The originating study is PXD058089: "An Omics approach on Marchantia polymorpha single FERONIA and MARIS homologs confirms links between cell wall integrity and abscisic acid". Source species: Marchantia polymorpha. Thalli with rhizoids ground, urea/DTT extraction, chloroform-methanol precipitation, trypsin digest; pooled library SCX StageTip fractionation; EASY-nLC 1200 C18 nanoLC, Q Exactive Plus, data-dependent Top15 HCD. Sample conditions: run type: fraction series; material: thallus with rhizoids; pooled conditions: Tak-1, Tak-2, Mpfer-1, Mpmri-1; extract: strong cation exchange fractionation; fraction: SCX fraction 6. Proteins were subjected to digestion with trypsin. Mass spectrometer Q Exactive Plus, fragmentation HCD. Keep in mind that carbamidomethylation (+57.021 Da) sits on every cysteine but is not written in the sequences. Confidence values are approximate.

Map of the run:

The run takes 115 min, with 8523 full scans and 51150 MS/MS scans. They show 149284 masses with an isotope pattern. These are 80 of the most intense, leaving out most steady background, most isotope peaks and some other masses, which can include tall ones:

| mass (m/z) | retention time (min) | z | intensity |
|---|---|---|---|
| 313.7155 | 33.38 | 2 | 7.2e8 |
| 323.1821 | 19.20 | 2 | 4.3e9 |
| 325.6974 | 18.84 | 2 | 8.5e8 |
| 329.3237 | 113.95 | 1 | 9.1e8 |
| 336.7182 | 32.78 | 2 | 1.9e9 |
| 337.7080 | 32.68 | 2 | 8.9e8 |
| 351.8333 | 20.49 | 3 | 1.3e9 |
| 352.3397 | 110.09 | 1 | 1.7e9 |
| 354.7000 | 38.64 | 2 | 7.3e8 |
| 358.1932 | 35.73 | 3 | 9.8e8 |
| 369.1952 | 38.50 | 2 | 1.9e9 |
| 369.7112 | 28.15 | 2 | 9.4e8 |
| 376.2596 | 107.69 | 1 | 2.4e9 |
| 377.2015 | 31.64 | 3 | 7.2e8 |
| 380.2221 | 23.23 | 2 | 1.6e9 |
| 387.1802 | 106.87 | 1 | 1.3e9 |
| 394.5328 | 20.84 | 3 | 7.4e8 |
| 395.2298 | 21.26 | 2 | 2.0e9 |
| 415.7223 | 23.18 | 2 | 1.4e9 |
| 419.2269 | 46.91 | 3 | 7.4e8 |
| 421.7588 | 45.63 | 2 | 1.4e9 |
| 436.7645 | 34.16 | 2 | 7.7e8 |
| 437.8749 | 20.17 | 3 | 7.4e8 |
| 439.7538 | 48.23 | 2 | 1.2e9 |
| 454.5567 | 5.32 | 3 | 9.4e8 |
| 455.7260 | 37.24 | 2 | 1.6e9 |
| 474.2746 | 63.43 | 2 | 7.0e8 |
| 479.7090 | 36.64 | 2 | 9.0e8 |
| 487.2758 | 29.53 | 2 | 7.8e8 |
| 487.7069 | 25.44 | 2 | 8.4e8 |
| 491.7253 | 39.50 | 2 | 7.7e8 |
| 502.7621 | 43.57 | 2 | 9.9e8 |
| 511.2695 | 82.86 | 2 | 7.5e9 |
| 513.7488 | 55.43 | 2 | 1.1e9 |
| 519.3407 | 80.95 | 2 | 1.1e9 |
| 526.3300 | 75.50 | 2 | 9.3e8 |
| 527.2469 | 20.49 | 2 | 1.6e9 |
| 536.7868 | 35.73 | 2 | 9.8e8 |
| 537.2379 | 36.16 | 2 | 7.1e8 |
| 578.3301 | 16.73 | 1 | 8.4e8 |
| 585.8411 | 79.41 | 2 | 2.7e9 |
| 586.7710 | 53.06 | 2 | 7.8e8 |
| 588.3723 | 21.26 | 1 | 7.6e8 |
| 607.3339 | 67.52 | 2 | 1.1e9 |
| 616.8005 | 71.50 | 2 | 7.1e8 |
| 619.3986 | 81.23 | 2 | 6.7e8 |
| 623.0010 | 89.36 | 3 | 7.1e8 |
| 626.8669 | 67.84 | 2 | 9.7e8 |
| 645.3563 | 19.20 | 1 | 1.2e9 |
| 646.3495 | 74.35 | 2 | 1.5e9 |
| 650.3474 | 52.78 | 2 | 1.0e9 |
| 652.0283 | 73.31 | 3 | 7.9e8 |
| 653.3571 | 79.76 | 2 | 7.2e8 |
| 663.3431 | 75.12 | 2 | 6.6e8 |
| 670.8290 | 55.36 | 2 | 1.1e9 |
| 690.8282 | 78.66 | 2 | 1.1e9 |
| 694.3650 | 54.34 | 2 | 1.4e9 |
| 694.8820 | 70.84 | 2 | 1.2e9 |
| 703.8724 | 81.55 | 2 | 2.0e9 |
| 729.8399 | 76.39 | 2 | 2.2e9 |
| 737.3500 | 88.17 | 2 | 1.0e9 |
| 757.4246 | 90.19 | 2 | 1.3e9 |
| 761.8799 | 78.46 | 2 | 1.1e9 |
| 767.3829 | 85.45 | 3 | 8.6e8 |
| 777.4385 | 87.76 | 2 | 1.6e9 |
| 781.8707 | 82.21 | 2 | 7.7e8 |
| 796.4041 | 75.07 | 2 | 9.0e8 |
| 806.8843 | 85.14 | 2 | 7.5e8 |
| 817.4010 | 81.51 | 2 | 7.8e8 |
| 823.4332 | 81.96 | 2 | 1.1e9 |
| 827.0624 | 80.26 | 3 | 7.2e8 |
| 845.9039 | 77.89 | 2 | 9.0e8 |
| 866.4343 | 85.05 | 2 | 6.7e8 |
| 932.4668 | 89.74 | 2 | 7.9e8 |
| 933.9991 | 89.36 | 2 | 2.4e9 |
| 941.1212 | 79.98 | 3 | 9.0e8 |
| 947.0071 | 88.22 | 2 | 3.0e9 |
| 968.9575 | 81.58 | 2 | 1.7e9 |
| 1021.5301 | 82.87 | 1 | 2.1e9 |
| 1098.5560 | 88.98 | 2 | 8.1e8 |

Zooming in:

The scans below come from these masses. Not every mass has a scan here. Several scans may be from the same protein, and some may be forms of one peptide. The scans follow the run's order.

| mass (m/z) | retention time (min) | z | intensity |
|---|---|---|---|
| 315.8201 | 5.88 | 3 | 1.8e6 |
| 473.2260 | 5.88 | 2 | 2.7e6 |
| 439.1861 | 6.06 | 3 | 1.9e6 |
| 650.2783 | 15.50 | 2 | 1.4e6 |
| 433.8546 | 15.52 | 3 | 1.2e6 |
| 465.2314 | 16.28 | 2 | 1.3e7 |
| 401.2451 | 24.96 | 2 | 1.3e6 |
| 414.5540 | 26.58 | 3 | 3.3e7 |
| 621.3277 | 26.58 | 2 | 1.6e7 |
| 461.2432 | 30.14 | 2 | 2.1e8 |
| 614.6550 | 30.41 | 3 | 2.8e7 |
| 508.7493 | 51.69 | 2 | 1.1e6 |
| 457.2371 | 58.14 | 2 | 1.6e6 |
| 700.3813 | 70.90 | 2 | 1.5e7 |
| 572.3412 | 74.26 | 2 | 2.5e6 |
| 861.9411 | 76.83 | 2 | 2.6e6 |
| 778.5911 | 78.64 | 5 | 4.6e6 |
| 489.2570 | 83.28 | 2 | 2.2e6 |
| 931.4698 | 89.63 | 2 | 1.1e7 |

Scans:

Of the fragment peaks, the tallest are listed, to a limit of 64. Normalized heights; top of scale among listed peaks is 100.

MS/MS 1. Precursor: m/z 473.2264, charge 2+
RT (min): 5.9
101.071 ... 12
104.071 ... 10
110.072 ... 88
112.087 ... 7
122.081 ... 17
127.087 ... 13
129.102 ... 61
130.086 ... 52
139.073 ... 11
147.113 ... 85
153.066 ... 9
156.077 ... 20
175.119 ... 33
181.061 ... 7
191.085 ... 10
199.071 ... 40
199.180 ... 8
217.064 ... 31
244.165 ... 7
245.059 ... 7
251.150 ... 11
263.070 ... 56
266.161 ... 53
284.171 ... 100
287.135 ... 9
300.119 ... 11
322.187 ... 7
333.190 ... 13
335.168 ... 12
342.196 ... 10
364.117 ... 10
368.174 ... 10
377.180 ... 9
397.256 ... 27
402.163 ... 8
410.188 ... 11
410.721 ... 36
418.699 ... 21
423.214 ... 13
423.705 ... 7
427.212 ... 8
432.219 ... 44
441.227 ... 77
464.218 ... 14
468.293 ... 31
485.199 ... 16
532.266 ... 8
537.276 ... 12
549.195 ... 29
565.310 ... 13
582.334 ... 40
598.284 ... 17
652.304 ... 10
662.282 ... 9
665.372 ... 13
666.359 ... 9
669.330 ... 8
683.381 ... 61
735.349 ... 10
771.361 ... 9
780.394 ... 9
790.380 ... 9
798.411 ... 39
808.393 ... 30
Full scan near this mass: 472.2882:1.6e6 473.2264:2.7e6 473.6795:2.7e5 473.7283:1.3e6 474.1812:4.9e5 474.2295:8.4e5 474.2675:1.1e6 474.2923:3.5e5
Labelled peaks: 110.072 = imm(H), 129.102 = y1-H2O, 130.086 = y1-NH3, 147.113 = y1, 199.071 = b2-CH4SO, 245.059 = b2-H2O, 251.150 = internal IH, 263.070 = b2, 266.161 = y2-H2O, 284.171 = y2, 287.135 = internal TNA, 300.119 = b3-CH4SO, 322.187 = internal AIH, 333.190 = y6-H2O^2+, 342.196 = y6^2+, 364.117 = b3, 397.256 = y3, 402.163 = internal DTNA, 441.227 = prec-CH4SO^2+, 464.218 = prec-H2O^2+, 468.293 = y4, 485.199 = b5-CH4SO, 549.195 = b5, 565.310 = y5-NH3, 582.334 = y5, 598.284 = b6-CH4SO, 662.282 = b6, 665.372 = y6-H2O, 666.359 = y6-NH3, 683.381 = y6, 780.394 = y7-H2O, 798.411 = y7
Leading candidate: M(ox)DTNAIHK - confident
Source protein: Mitochondrial import receptor subunit TOM7 homolog (Mp_3g23620, A0AAF6B417)

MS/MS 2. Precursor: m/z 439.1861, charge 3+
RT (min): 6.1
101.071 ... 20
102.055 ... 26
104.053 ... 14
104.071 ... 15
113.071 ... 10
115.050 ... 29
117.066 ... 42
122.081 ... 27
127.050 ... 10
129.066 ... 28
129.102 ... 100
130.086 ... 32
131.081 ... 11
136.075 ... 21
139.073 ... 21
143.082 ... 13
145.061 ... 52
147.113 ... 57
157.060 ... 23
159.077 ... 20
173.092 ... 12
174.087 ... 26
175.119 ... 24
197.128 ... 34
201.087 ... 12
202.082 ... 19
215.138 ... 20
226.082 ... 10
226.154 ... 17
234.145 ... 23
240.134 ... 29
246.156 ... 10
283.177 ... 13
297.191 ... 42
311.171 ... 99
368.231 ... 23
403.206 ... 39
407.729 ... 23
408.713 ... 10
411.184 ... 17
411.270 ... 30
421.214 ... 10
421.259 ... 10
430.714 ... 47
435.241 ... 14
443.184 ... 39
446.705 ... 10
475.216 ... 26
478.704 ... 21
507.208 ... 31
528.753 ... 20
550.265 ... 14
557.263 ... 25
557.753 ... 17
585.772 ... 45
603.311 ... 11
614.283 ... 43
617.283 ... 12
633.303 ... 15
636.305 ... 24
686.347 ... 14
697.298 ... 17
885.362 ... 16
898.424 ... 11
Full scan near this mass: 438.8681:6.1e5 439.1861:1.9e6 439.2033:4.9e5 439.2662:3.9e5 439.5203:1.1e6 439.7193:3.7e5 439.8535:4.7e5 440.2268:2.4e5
Labelled peaks: 104.053 = imm(M), 129.102 = y1-H2O, 130.086 = y1-NH3, 147.113 = y1, 174.087 = a2, 202.082 = b2, 411.184 = y7-CH4SO^2+, 435.241 = y3, 443.184 = y7^2+, 446.705 = y8-CH4SO^2+, 475.216 = y9-CH4SO^2+, 478.704 = y8^2+, 507.208 = y9^2+, 550.265 = y4, 633.303 = y5-CH4SO, 697.298 = y5, 885.362 = y7
Leading candidate: NSTGAGMM(ox)DCKK - probable
Source protein: Elongation factor Ts, mitochondrial (EFTS, A0A176WAV9)

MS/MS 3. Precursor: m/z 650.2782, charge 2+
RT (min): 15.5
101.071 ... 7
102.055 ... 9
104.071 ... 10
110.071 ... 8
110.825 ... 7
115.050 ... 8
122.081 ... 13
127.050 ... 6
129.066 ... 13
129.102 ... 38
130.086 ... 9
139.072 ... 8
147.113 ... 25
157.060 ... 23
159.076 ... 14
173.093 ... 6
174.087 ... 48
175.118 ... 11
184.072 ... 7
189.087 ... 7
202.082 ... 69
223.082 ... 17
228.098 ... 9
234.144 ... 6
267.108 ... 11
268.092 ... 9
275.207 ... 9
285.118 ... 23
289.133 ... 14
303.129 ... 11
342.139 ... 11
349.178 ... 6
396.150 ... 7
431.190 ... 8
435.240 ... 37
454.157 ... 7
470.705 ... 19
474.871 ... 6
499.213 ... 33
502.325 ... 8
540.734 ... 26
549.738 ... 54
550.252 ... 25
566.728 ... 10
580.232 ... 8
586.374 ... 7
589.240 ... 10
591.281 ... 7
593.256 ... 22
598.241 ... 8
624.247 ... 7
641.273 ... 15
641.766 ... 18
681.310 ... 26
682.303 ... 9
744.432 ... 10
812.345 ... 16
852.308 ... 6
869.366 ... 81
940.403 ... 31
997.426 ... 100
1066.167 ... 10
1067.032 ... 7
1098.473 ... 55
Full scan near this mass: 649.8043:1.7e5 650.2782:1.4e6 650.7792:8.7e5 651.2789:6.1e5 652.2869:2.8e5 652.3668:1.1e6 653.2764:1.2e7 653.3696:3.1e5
Relative to scan 2, this peptide measures about 15.99 Da lighter. The peaks in common include that scan's b2, y1 and y3. Moved by the same mass, divided by the ion's charge: scan 2's y5 to 681.310, y7 to 869.366, y8^2+ to 470.705, y9^2+ to 499.213.
Labelled peaks: 101.071 = internal GA-CO, 129.066 = internal GA, 129.102 = y1-H2O, 130.086 = y1-NH3, 147.113 = y1, 159.076 = internal TG, 174.087 = a2, 184.072 = b2-H2O, 189.087 = internal ST, 202.082 = b2, 275.207 = y2, 285.118 = b3-H2O, 289.133 = internal CK, 303.129 = b3, 342.139 = b4-H2O, 431.190 = b5, 435.240 = y3, 470.705 = y8^2+, 499.213 = y9^2+, 540.734 = y10-H2O^2+, 549.738 = y10^2+, 593.256 = y11^2+, 641.273 = prec-H2O^2+, 641.766 = prec-NH3^2+, 681.310 = y5, 812.345 = y6, 869.366 = y7, 940.403 = y8, 997.426 = y9, 1098.473 = y10
Leading candidate: NSTGAGMMDCKK - confident
Source protein: Elongation factor Ts, mitochondrial (EFTS, A0A176WAV9)

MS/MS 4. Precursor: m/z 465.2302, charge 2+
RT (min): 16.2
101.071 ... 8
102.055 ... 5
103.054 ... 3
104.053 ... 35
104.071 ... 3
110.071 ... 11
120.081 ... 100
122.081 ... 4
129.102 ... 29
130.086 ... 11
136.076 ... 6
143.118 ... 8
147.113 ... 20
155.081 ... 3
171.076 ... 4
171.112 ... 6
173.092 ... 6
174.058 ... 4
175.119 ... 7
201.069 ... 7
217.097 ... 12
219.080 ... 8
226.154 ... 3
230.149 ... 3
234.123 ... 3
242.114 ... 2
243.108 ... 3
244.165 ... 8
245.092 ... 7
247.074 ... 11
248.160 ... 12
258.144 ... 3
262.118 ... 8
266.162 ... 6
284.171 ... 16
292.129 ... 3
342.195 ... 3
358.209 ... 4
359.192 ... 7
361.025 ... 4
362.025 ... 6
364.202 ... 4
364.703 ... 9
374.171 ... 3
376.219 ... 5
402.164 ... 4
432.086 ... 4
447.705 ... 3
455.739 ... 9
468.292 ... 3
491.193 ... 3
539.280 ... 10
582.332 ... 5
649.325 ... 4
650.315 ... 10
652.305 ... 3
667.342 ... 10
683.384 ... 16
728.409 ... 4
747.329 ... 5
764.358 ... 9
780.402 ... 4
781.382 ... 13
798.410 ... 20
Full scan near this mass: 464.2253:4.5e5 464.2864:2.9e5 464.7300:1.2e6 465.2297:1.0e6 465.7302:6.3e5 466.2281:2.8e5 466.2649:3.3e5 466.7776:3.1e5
Against scan 1, the neutral mass is about 15.99 Da lighter. Shared peaks include that scan's y1, y2, y4, y5, y6, y6^2+ and y7. Shifted by that mass: scan 1's b2 to 247.074.
Labelled peaks: 104.053 = imm(M), 110.071 = imm(H), 129.102 = y1-H2O, 130.086 = y1-NH3, 147.113 = y1, 219.080 = a2, 247.074 = b2, 266.162 = y2-H2O, 284.171 = y2, 342.195 = y6^2+, 402.164 = internal DTNA, 468.292 = y4, 582.332 = y5, 683.384 = y6, 780.402 = y7-H2O, 781.382 = y7-NH3, 798.410 = y7
Leading candidate: MDTNAIHK - confident
Source protein: Mitochondrial import receptor subunit TOM7 homolog (Mp_3g23620, A0AAF6B417)

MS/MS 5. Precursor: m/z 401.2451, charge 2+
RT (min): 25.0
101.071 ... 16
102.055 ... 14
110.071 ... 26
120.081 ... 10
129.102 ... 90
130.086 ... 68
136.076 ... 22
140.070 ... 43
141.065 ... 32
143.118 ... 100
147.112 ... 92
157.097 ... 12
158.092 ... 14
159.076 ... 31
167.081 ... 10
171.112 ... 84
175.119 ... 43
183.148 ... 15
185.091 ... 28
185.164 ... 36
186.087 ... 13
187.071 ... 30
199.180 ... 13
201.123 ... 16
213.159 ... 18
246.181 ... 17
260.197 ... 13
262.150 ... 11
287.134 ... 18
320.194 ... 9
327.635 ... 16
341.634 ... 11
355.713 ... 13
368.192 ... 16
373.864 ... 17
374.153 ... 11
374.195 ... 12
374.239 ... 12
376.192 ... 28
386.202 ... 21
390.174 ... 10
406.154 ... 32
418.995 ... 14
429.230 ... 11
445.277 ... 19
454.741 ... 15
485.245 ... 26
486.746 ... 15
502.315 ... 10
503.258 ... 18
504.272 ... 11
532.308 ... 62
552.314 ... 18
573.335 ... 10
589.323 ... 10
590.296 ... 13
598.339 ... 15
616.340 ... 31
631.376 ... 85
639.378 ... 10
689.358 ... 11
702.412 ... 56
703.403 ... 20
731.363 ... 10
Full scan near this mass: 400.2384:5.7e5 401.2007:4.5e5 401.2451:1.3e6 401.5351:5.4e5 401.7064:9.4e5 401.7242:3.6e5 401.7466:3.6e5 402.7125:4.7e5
Labelled peaks: 129.102 = y1-H2O, 130.086 = y1-NH3, 143.118 = a2, 147.112 = y1, 171.112 = b2, 246.181 = y2, 287.134 = internal SAGA, 374.239 = y4, 445.277 = y5, 532.308 = y6, 631.376 = y7, 702.412 = y8
Leading candidate: VAVSAGAVK - confident
Source protein: Elongation factor Ts, mitochondrial (EFTS, A0A176WAV9)

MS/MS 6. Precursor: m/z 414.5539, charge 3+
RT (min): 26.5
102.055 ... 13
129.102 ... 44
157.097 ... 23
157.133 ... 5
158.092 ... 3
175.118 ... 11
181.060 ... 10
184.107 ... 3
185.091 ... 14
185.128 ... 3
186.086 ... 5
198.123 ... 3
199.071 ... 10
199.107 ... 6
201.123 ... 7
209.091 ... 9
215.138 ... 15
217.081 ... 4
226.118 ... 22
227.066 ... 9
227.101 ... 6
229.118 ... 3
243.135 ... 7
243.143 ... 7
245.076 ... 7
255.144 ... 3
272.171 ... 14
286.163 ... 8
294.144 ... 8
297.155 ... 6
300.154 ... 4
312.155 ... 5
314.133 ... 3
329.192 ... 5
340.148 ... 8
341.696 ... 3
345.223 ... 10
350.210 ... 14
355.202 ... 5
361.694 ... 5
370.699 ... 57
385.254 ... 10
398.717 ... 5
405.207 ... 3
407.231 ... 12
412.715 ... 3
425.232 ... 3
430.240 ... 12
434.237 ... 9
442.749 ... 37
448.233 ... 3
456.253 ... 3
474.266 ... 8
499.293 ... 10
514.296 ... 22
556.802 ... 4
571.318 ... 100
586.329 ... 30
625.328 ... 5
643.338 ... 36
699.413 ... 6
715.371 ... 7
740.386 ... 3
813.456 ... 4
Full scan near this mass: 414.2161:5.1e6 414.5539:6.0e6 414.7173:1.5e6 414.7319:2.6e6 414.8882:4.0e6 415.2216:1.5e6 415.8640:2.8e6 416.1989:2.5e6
Labelled peaks: 102.055 = a1, 158.092 = y1-NH3, 175.118 = y1, 217.081 = a2, 227.066 = b2-H2O, 245.076 = b2, 286.163 = y5^2+, 300.154 = internal DLA, 340.148 = b3-H2O, 341.696 = y6-NH3^2+, 345.223 = y3, 350.210 = y6^2+, 398.717 = y7-NH3^2+, 407.231 = y7^2+, 434.237 = y8-NH3^2+, 442.749 = y8^2+, 456.253 = y4-H2O, 474.266 = y4, 499.293 = y9^2+, 556.802 = y10^2+, 571.318 = y5, 699.413 = y6, 813.456 = y7
Leading candidate: EDLANKPEAVR - confident
Source protein: Elongation factor Ts, mitochondrial (EFTS, A0A176WAV9)

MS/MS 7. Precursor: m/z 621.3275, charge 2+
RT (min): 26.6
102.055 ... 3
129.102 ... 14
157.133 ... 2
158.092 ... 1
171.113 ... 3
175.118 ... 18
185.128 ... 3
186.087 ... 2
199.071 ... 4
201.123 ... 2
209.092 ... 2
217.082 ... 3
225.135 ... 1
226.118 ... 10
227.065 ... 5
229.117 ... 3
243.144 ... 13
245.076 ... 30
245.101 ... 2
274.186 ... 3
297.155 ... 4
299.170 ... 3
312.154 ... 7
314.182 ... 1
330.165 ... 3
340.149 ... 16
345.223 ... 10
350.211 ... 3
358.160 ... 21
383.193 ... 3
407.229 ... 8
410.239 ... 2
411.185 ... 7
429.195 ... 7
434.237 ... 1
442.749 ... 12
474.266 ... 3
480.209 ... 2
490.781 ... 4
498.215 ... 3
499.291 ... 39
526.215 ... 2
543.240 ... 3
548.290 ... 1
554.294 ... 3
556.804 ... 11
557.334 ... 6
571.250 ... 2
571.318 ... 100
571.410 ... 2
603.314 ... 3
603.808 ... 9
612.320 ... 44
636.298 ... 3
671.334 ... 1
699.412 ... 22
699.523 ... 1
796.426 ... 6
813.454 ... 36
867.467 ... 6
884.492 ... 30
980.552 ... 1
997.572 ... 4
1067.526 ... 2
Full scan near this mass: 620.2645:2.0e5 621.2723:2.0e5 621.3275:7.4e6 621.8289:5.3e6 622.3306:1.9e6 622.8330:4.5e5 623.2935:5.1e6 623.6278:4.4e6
Same neutral mass as scan 6, at another charge and at about the same time. Recurring here: scan 6's y5, y6, y6^2+, y7, y7^2+, y8^2+, y9^2+ and y10^2+.
Labelled peaks: 102.055 = a1, 157.133 = internal LA-CO, 158.092 = y1-NH3, 171.113 = internal AV, 175.118 = y1, 185.128 = internal LA, 186.087 = internal AN, 201.123 = internal DL-CO, 217.082 = a2, 227.065 = b2-H2O, 229.117 = internal DL, 243.144 = internal NK, 245.076 = b2, 274.186 = y2, 299.170 = internal LAN, 314.182 = internal ANK, 330.165 = a3, 340.149 = b3-H2O, 345.223 = y3, 350.211 = y6^2+, 358.160 = b3, 407.229 = y7^2+, 411.185 = b4-H2O, 429.195 = b4, 434.237 = y8-NH3^2+, 442.749 = y8^2+, 474.266 = y4, 490.781 = y9-NH3^2+, 499.291 = y9^2+, 526.215 = b5-NH3, 543.240 = b5, 548.290 = y10-NH3^2+, 554.294 = y5-NH3, 556.804 = y10^2+, 571.318 = y5, 612.320 = prec-H2O^2+, 671.334 = b6, 699.412 = y6, 796.426 = y7-NH3, 813.454 = y7, 867.467 = y8-NH3, 884.492 = y8, 980.552 = y9-NH3, 997.572 = y9, 1067.526 = b10
Leading candidate: EDLANKPEAVR - confident
Source protein: Elongation factor Ts, mitochondrial (EFTS, A0A176WAV9)

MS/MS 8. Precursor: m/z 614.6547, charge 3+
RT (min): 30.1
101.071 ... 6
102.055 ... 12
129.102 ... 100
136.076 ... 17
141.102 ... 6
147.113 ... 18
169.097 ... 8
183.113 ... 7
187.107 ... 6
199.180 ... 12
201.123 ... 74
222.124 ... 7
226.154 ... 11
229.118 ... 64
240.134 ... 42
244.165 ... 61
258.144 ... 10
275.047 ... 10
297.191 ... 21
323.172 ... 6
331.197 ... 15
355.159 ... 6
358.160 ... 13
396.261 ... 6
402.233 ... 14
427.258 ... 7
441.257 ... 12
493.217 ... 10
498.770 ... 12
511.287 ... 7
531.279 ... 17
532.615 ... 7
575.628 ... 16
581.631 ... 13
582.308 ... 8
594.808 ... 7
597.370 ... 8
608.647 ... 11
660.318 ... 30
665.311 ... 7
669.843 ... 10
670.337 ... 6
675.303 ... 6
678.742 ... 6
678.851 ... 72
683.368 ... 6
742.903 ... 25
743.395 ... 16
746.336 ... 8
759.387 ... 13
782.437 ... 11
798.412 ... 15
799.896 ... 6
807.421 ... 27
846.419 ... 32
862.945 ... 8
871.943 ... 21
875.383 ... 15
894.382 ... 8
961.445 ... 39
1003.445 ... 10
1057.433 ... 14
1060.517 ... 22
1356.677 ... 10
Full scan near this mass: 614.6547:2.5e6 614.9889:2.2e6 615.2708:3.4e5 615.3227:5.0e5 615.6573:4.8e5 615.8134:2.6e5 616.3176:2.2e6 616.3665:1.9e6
Labelled peaks: 102.055 = imm(E), 129.102 = y1-H2O, 141.102 = internal PA-CO, 147.113 = y1, 169.097 = internal PA, 187.107 = internal SV, 201.123 = a2, 226.154 = y2-H2O, 229.118 = b2, 240.134 = internal EK-H2O, 244.165 = y2, 258.144 = internal EK, 297.191 = internal KPA, 331.197 = y3, 358.160 = b3, 396.261 = internal PAKV, 402.233 = y4, 441.257 = b8^2+, 498.770 = b9^2+, 511.287 = internal PAKVD, 531.279 = y5, 581.631 = y16^3+, 594.808 = y11^2+, 608.647 = prec-H2O^3+, 660.318 = y6, 669.843 = y13-H2O^2+, 670.337 = y13-NH3^2+, 678.851 = y13^2+, 742.903 = y14^2+, 759.387 = y7, 782.437 = b7, 798.412 = y15-H2O^2+, 799.896 = b15^2+, 807.421 = y15^2+, 846.419 = y8, 871.943 = y16^2+, 961.445 = y9, 1060.517 = y10
Leading candidate: VEEKPAKVDSVEEASPK - confident
Source protein: Elongation factor Ts, mitochondrial (EFTS, A0A176WAV9)

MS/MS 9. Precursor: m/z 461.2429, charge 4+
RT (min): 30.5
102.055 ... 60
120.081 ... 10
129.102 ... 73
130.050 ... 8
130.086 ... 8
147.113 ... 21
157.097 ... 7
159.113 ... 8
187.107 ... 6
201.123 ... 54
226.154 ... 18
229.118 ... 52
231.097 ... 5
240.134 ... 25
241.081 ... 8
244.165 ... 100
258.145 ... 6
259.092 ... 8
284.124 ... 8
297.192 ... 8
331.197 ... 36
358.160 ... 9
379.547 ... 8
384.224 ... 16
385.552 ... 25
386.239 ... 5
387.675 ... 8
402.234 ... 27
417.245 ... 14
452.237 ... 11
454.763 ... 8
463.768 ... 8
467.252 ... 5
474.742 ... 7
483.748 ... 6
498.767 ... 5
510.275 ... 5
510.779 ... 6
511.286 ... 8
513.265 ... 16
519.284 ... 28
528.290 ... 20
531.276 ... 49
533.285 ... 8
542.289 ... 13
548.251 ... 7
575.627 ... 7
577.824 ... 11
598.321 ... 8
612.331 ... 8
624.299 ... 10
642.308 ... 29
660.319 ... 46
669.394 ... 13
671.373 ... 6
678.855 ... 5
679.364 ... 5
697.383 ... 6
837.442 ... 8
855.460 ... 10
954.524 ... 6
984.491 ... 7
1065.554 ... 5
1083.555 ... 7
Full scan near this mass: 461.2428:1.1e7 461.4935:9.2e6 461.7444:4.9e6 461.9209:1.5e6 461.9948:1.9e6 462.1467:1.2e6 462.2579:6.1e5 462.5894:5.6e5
The same neutral mass as scan 8, in a different charge state and at about the same time. Recurring here: that scan's b9^2+, y1, y2, y3, y4, y5, y6 and y13^2+.
Labelled peaks: 102.055 = imm(E), 129.102 = y1-H2O, 130.086 = y1-NH3, 147.113 = y1, 157.097 = y3-H2O^2+, 159.113 = internal SV-CO, 187.107 = internal SV, 201.123 = a2, 226.154 = y2-H2O, 229.118 = b2, 231.097 = internal EE-CO, 240.134 = internal EK-H2O, 241.081 = internal EE-H2O, 244.165 = y2, 258.145 = internal EK, 259.092 = internal EE, 297.192 = internal KPA, 331.197 = y3, 358.160 = b3, 384.224 = y4-H2O, 402.234 = y4, 498.767 = b9^2+, 511.286 = internal PAKVD, 513.265 = y5-H2O, 531.276 = y5, 533.285 = b10-H2O^2+, 542.289 = b10^2+, 598.321 = internal PAKVDS, 642.308 = y6-H2O, 660.319 = y6, 678.855 = y13^2+, 1065.554 = b10-H2O
Leading candidate: VEEKPAKVDSVEEASPK - confident
Source protein: Elongation factor Ts, mitochondrial (EFTS, A0A176WAV9)

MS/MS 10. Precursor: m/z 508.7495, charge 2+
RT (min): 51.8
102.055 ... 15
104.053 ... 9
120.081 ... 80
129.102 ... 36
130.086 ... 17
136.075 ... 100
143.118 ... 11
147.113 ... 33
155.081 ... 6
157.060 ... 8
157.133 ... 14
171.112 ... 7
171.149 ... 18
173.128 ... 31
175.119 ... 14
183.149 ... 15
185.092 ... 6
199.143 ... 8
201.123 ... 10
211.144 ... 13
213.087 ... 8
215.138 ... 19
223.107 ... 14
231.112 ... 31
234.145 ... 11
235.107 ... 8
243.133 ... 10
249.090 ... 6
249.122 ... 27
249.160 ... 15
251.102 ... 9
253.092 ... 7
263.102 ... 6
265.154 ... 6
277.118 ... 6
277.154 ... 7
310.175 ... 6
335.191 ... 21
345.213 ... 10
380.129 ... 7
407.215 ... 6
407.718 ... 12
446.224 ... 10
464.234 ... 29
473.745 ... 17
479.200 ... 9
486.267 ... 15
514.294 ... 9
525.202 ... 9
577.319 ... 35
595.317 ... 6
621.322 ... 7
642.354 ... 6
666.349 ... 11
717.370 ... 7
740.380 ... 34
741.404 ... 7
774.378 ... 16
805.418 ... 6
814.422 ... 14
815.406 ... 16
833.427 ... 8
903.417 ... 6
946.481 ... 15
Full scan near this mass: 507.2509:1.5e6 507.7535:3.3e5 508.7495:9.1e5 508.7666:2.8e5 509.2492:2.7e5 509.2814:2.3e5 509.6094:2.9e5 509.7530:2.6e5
Labelled peaks: 102.055 = a1, 120.081 = imm(F), 129.102 = y1-H2O, 130.086 = y1-NH3, 136.075 = imm(Y), 147.113 = y1, 215.138 = internal LE-CO, 234.145 = y2, 243.133 = internal LE, 249.122 = a2, 249.160 = internal YL-CO, 277.118 = b2, 277.154 = internal YL, 335.191 = y3, 446.224 = y4-H2O, 464.234 = y4, 577.319 = y5, 740.380 = y6
Leading candidate: EFYLETSK - confident
Source protein: CYRIA/CYRIB Rac1 binding domain-containing protein (Mp_5g00460, A0AAF6BDG3)

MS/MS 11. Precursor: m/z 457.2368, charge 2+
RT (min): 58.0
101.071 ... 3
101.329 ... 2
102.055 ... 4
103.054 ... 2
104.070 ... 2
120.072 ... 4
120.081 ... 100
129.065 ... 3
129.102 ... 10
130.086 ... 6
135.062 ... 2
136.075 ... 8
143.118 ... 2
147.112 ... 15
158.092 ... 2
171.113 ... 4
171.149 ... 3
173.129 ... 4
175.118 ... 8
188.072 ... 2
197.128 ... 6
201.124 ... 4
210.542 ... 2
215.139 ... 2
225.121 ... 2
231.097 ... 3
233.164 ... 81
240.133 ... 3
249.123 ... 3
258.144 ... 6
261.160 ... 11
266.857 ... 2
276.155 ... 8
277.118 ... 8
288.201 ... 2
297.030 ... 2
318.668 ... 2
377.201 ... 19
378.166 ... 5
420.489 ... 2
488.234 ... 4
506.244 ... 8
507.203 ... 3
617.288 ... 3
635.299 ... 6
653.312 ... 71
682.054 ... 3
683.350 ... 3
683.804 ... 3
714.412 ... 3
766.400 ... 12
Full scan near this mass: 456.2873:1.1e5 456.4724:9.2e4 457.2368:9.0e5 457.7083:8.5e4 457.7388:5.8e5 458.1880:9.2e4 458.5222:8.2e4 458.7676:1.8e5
Labelled peaks: 102.055 = imm(E), 120.081 = imm(F), 129.102 = y1-H2O, 130.086 = y1-NH3, 147.112 = y1, 231.097 = internal ET, 233.164 = a2, 249.123 = internal FE-CO, 258.144 = y2-H2O, 261.160 = b2, 276.155 = y2, 277.118 = internal FE, 377.201 = y3, 378.166 = internal FET, 488.234 = y4-H2O, 506.244 = y4, 635.299 = y5-H2O, 653.312 = y5, 766.400 = y6
Leading candidate: FIFETEK - confident
Source protein: Serine/threonine protein phosphatase 2A regulatory subunit (Mp_1g29380, A0AAF6AVI6)

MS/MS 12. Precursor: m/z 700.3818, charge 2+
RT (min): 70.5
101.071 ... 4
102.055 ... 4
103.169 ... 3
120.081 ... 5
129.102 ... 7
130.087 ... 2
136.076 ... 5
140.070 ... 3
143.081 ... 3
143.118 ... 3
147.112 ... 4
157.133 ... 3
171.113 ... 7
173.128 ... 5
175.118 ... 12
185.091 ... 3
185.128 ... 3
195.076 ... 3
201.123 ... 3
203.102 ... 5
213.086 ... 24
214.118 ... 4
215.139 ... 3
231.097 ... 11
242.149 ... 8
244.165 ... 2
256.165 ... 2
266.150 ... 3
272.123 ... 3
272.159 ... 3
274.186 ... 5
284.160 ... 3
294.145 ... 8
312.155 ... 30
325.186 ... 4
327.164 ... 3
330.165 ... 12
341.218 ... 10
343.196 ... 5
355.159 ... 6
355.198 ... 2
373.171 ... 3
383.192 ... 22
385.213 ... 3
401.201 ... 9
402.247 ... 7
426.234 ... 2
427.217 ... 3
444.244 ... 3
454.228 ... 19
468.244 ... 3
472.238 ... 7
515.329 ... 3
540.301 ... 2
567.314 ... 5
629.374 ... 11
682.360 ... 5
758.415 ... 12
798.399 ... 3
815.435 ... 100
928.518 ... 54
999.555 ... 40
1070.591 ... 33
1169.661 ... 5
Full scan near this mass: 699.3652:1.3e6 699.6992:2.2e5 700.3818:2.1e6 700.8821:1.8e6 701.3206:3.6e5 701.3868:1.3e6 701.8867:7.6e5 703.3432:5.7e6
Labelled peaks: 101.071 = imm(Q), 102.055 = a1, 143.081 = internal AA, 143.118 = internal VA-CO, 157.133 = internal AL-CO, 171.113 = internal VA, 173.128 = internal TV-CO, 175.118 = y1, 185.128 = internal AL, 201.123 = internal TV, 203.102 = a2, 213.086 = b2-H2O, 231.097 = b2, 242.149 = internal IQ, 256.165 = internal AAL, 272.159 = internal TVA, 274.186 = y2, 312.155 = b3-H2O, 330.165 = b3, 341.218 = internal IQV, 343.196 = internal TVAA, 383.192 = b4-H2O, 401.201 = b4, 402.247 = y3, 444.244 = a5, 454.228 = b5-H2O, 472.238 = b5, 515.329 = y4, 567.314 = b6-H2O, 629.374 = y5, 758.415 = y6, 815.435 = y7, 928.518 = y8, 999.555 = y9, 1070.591 = y10, 1169.661 = y11
Leading candidate: ETVAALGENIQVR - confident
Source protein: Elongation factor Ts, mitochondrial (EFTS, A0A176WAV9)

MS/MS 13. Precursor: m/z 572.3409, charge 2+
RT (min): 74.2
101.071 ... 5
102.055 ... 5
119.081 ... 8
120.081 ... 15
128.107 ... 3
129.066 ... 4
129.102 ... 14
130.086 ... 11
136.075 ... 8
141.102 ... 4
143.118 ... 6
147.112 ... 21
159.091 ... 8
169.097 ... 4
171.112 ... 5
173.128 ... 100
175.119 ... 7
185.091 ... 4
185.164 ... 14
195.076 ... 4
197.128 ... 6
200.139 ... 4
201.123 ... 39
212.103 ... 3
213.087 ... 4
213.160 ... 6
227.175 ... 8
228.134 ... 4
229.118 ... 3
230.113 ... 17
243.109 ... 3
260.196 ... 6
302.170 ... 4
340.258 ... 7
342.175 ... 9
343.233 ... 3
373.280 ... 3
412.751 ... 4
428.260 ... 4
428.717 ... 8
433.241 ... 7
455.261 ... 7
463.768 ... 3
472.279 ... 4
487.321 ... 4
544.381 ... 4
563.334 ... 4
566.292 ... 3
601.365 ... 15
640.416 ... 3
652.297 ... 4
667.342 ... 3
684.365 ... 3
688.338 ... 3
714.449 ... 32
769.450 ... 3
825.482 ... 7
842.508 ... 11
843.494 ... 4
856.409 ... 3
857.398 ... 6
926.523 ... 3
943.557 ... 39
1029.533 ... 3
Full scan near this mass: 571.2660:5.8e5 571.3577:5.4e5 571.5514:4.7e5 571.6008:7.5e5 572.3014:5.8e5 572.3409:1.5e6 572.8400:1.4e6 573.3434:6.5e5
Labelled peaks: 101.071 = imm(Q), 129.102 = y1-H2O, 130.086 = y1-NH3, 147.112 = y1, 173.128 = a2, 200.139 = internal LN-CO, 201.123 = b2, 212.103 = internal TQ-H2O, 227.175 = internal LI, 228.134 = internal LN, 230.113 = internal TQ, 260.196 = y2, 302.170 = b3, 342.175 = internal LNN, 373.280 = y3, 455.261 = internal LNNL, 463.768 = y8-NH3^2+, 472.279 = y8^2+, 487.321 = y4, 563.334 = prec-H2O^2+, 601.365 = y5, 714.449 = y6, 825.482 = y7-NH3, 842.508 = y7, 926.523 = y8-NH3, 943.557 = y8
Leading candidate: SITQLNNLIK - confident
Source protein: CYRIA/CYRIB Rac1 binding domain-containing protein (Mp_5g00460, A0AAF6BDG3)

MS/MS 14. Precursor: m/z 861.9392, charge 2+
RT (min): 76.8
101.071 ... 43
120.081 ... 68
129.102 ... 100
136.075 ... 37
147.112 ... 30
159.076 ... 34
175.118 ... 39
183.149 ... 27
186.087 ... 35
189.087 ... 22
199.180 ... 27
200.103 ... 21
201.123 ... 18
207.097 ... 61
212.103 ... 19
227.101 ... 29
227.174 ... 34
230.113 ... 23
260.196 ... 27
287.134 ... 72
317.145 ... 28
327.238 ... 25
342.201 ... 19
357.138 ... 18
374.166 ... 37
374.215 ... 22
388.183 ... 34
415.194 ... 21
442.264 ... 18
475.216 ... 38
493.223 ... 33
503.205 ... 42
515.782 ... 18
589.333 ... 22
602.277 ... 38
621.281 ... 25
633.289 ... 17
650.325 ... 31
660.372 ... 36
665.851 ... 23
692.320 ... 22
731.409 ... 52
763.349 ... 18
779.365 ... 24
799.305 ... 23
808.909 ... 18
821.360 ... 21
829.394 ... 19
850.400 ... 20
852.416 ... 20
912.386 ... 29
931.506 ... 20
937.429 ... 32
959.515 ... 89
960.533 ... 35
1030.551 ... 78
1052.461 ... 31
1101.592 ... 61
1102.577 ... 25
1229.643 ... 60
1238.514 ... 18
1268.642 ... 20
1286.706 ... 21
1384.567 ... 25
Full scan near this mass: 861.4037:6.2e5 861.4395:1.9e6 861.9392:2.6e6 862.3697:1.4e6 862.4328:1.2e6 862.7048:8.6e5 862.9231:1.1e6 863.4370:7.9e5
Labelled peaks: 101.071 = imm(Q), 120.081 = imm(F), 159.076 = internal TG, 186.087 = internal GQ, 189.087 = y2-H2O, 200.103 = internal AQ, 207.097 = y2, 212.103 = internal QT-H2O, 230.113 = internal QT, 287.134 = internal QTG, 317.145 = y3-H2O, 327.238 = b3, 374.166 = y4-H2O, 388.183 = internal TGQT, 415.194 = internal QTGQ, 442.264 = b4, 475.216 = y5-H2O, 493.223 = y5, 515.782 = b10^2+, 589.333 = b5, 621.281 = y6, 660.372 = b6, 665.851 = b13^2+, 692.320 = y7, 731.409 = b7, 763.349 = y8, 808.909 = b16^2+, 959.515 = b9, 1030.551 = b10, 1101.592 = b11, 1229.643 = b12
Leading candidate: KVVDFAAEVAAQTGQTS via the M+1 peak - confident
Source protein: Elongation factor Ts, mitochondrial (EFTS, A0A176WAV9)

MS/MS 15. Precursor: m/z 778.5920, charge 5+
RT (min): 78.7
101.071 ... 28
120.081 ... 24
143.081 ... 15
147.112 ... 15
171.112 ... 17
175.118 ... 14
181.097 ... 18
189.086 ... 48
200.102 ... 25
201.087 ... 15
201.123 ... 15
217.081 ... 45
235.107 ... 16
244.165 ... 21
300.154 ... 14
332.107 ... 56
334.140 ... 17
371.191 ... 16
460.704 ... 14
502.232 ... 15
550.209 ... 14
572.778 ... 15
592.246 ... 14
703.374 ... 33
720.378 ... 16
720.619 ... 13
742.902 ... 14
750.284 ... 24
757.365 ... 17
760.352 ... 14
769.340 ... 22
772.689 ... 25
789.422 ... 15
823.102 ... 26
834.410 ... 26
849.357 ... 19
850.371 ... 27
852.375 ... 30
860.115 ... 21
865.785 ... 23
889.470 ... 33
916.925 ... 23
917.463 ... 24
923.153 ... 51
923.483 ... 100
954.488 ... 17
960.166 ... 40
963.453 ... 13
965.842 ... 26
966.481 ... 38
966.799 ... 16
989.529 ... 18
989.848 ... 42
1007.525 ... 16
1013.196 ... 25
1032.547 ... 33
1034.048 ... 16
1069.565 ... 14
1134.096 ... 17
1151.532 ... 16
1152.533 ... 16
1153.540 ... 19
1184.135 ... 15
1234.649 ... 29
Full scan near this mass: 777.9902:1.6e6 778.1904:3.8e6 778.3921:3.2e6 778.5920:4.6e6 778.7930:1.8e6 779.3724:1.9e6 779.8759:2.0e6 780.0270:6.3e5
Labelled peaks: 101.071 = imm(Q), 120.081 = imm(F), 147.112 = y1, 189.086 = a2, 217.081 = b2, 244.165 = y2, 300.154 = internal AEV, 332.107 = b3, 334.140 = internal DFA, 371.191 = y7-H2O^2+, 550.209 = b5, 742.902 = y14^2+, 750.284 = b7, 789.422 = y22^3+, 823.102 = y23^3+, 849.357 = b8, 865.785 = y24^3+, 889.470 = y25^3+, 923.153 = y26^3+, 923.483 = y26^3+ isotope, 965.842 = y27^3+, 989.529 = y28^3+, 1013.196 = y29^3+, 1034.048 = y19^2+, 1069.565 = y20^2+, 1134.096 = y21^2+
Leading candidate: SEDFAAEVAAQTAQTVEAPKVEEKPAKVDSVEEASPK via the M+3 peak - probable
Source protein: Elongation factor Ts, mitochondrial (EFTS, A0A176WAV9)

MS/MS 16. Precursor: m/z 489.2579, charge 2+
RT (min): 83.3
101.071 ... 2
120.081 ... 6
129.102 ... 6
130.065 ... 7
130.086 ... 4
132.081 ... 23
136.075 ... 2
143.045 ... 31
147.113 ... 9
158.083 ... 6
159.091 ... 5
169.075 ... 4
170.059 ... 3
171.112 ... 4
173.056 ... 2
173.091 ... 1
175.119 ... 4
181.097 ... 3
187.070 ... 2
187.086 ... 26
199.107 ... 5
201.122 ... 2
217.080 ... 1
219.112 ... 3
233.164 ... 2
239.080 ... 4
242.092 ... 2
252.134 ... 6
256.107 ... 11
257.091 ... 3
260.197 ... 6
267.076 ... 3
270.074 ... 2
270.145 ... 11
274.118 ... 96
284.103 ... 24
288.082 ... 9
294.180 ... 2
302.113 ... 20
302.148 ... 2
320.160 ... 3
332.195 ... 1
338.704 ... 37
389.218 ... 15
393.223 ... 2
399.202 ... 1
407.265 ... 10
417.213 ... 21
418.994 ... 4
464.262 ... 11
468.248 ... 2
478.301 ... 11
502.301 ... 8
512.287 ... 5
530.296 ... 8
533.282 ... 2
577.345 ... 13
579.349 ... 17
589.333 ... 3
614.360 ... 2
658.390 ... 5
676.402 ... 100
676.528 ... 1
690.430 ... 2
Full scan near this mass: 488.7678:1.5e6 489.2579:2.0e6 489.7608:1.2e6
Labelled peaks: 120.081 = imm(F), 129.102 = y1-H2O, 130.086 = y1-NH3, 147.113 = y1, 159.091 = imm(W), 171.112 = internal PT-CO, 173.091 = internal TA, 181.097 = internal PT-H2O, 199.107 = internal PT, 219.112 = internal AF, 252.134 = internal PTA-H2O, 260.197 = y2, 270.145 = internal PTA, 274.118 = a2, 284.103 = b2-H2O, 302.113 = b2, 302.148 = internal TAF-H2O, 320.160 = internal TAF, 332.195 = internal AFL, 338.704 = y6^2+, 407.265 = y3, 417.213 = internal PTAF, 478.301 = y4, 530.296 = internal PTAFL, 579.349 = y5, 658.390 = y6-H2O, 676.402 = y6
Leading candidate: DWPTAFLK - confident
Source protein: Mitochondrial import receptor subunit TOM7 homolog (Mp_3g23620, A0AAF6B417)

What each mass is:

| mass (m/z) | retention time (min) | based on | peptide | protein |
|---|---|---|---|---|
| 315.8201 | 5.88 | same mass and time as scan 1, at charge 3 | M(ox)DTNAIHK | Mitochondrial import receptor subunit TOM7 homolog (A0AAF6B417) |
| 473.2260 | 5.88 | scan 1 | M(ox)DTNAIHK | Mitochondrial import receptor subunit TOM7 homolog (A0AAF6B417) |
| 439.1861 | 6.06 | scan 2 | NSTGAGMM(ox)DCKK | EFTS |
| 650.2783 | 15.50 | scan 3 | NSTGAGMMDCKK | EFTS |
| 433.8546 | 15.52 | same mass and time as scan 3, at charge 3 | NSTGAGMMDCKK | EFTS |
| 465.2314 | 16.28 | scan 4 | MDTNAIHK | Mitochondrial import receptor subunit TOM7 homolog (A0AAF6B417) |
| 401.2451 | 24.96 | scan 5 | VAVSAGAVK | EFTS |
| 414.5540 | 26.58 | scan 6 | EDLANKPEAVR | EFTS |
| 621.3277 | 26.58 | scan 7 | EDLANKPEAVR | EFTS |
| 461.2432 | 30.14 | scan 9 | VEEKPAKVDSVEEASPK | EFTS |
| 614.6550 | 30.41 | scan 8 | VEEKPAKVDSVEEASPK | EFTS |
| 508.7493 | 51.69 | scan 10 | EFYLETSK | CYRIA/CYRIB Rac1 binding domain-containing protein (A0AAF6BDG3) |
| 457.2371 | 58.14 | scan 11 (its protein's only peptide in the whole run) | FIFETEK | Serine/threonine protein phosphatase 2A regulatory subunit (A0AAF6AVI6) (rests on one peptide) |
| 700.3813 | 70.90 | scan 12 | ETVAALGENIQVR | EFTS |
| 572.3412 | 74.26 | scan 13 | SITQLNNLIK | CYRIA/CYRIB Rac1 binding domain-containing protein (A0AAF6BDG3) |
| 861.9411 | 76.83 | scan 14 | KVVDFAAEVAAQTGQTS via the M+1 peak | EFTS |
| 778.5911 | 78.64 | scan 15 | SEDFAAEVAAQTAQTVEAPKVEEKPAKVDSVEEASPK via the M+3 peak | EFTS |
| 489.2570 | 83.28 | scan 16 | DWPTAFLK | Mitochondrial import receptor subunit TOM7 homolog (A0AAF6B417) |
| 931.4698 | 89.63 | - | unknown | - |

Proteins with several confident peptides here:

- Scans 1, 4 and 16: 2 peptides of Mitochondrial import receptor subunit TOM7 homolog (Mp_3g23620, A0AAF6B417). These scans cover residues 1-8 and 12-19 of its 53 residues.
- Scans 2, 3, 5, 6, 7, 8, 9, 12, 14 and 15: 7 peptides of Elongation factor Ts, mitochondrial (EFTS, A0A176WAV9). These scans cover residues 1188-1224, 1239-1247, 1251-1262, 1368-1378, 1414-1426 and 1440-1456 of its 1456 residues.
- Scans 10 and 13: 2 peptides of CYRIA/CYRIB Rac1 binding domain-containing protein (Mp_5g00460, A0AAF6BDG3). These scans cover residues 60-69 and 589-596 of its 1241 residues.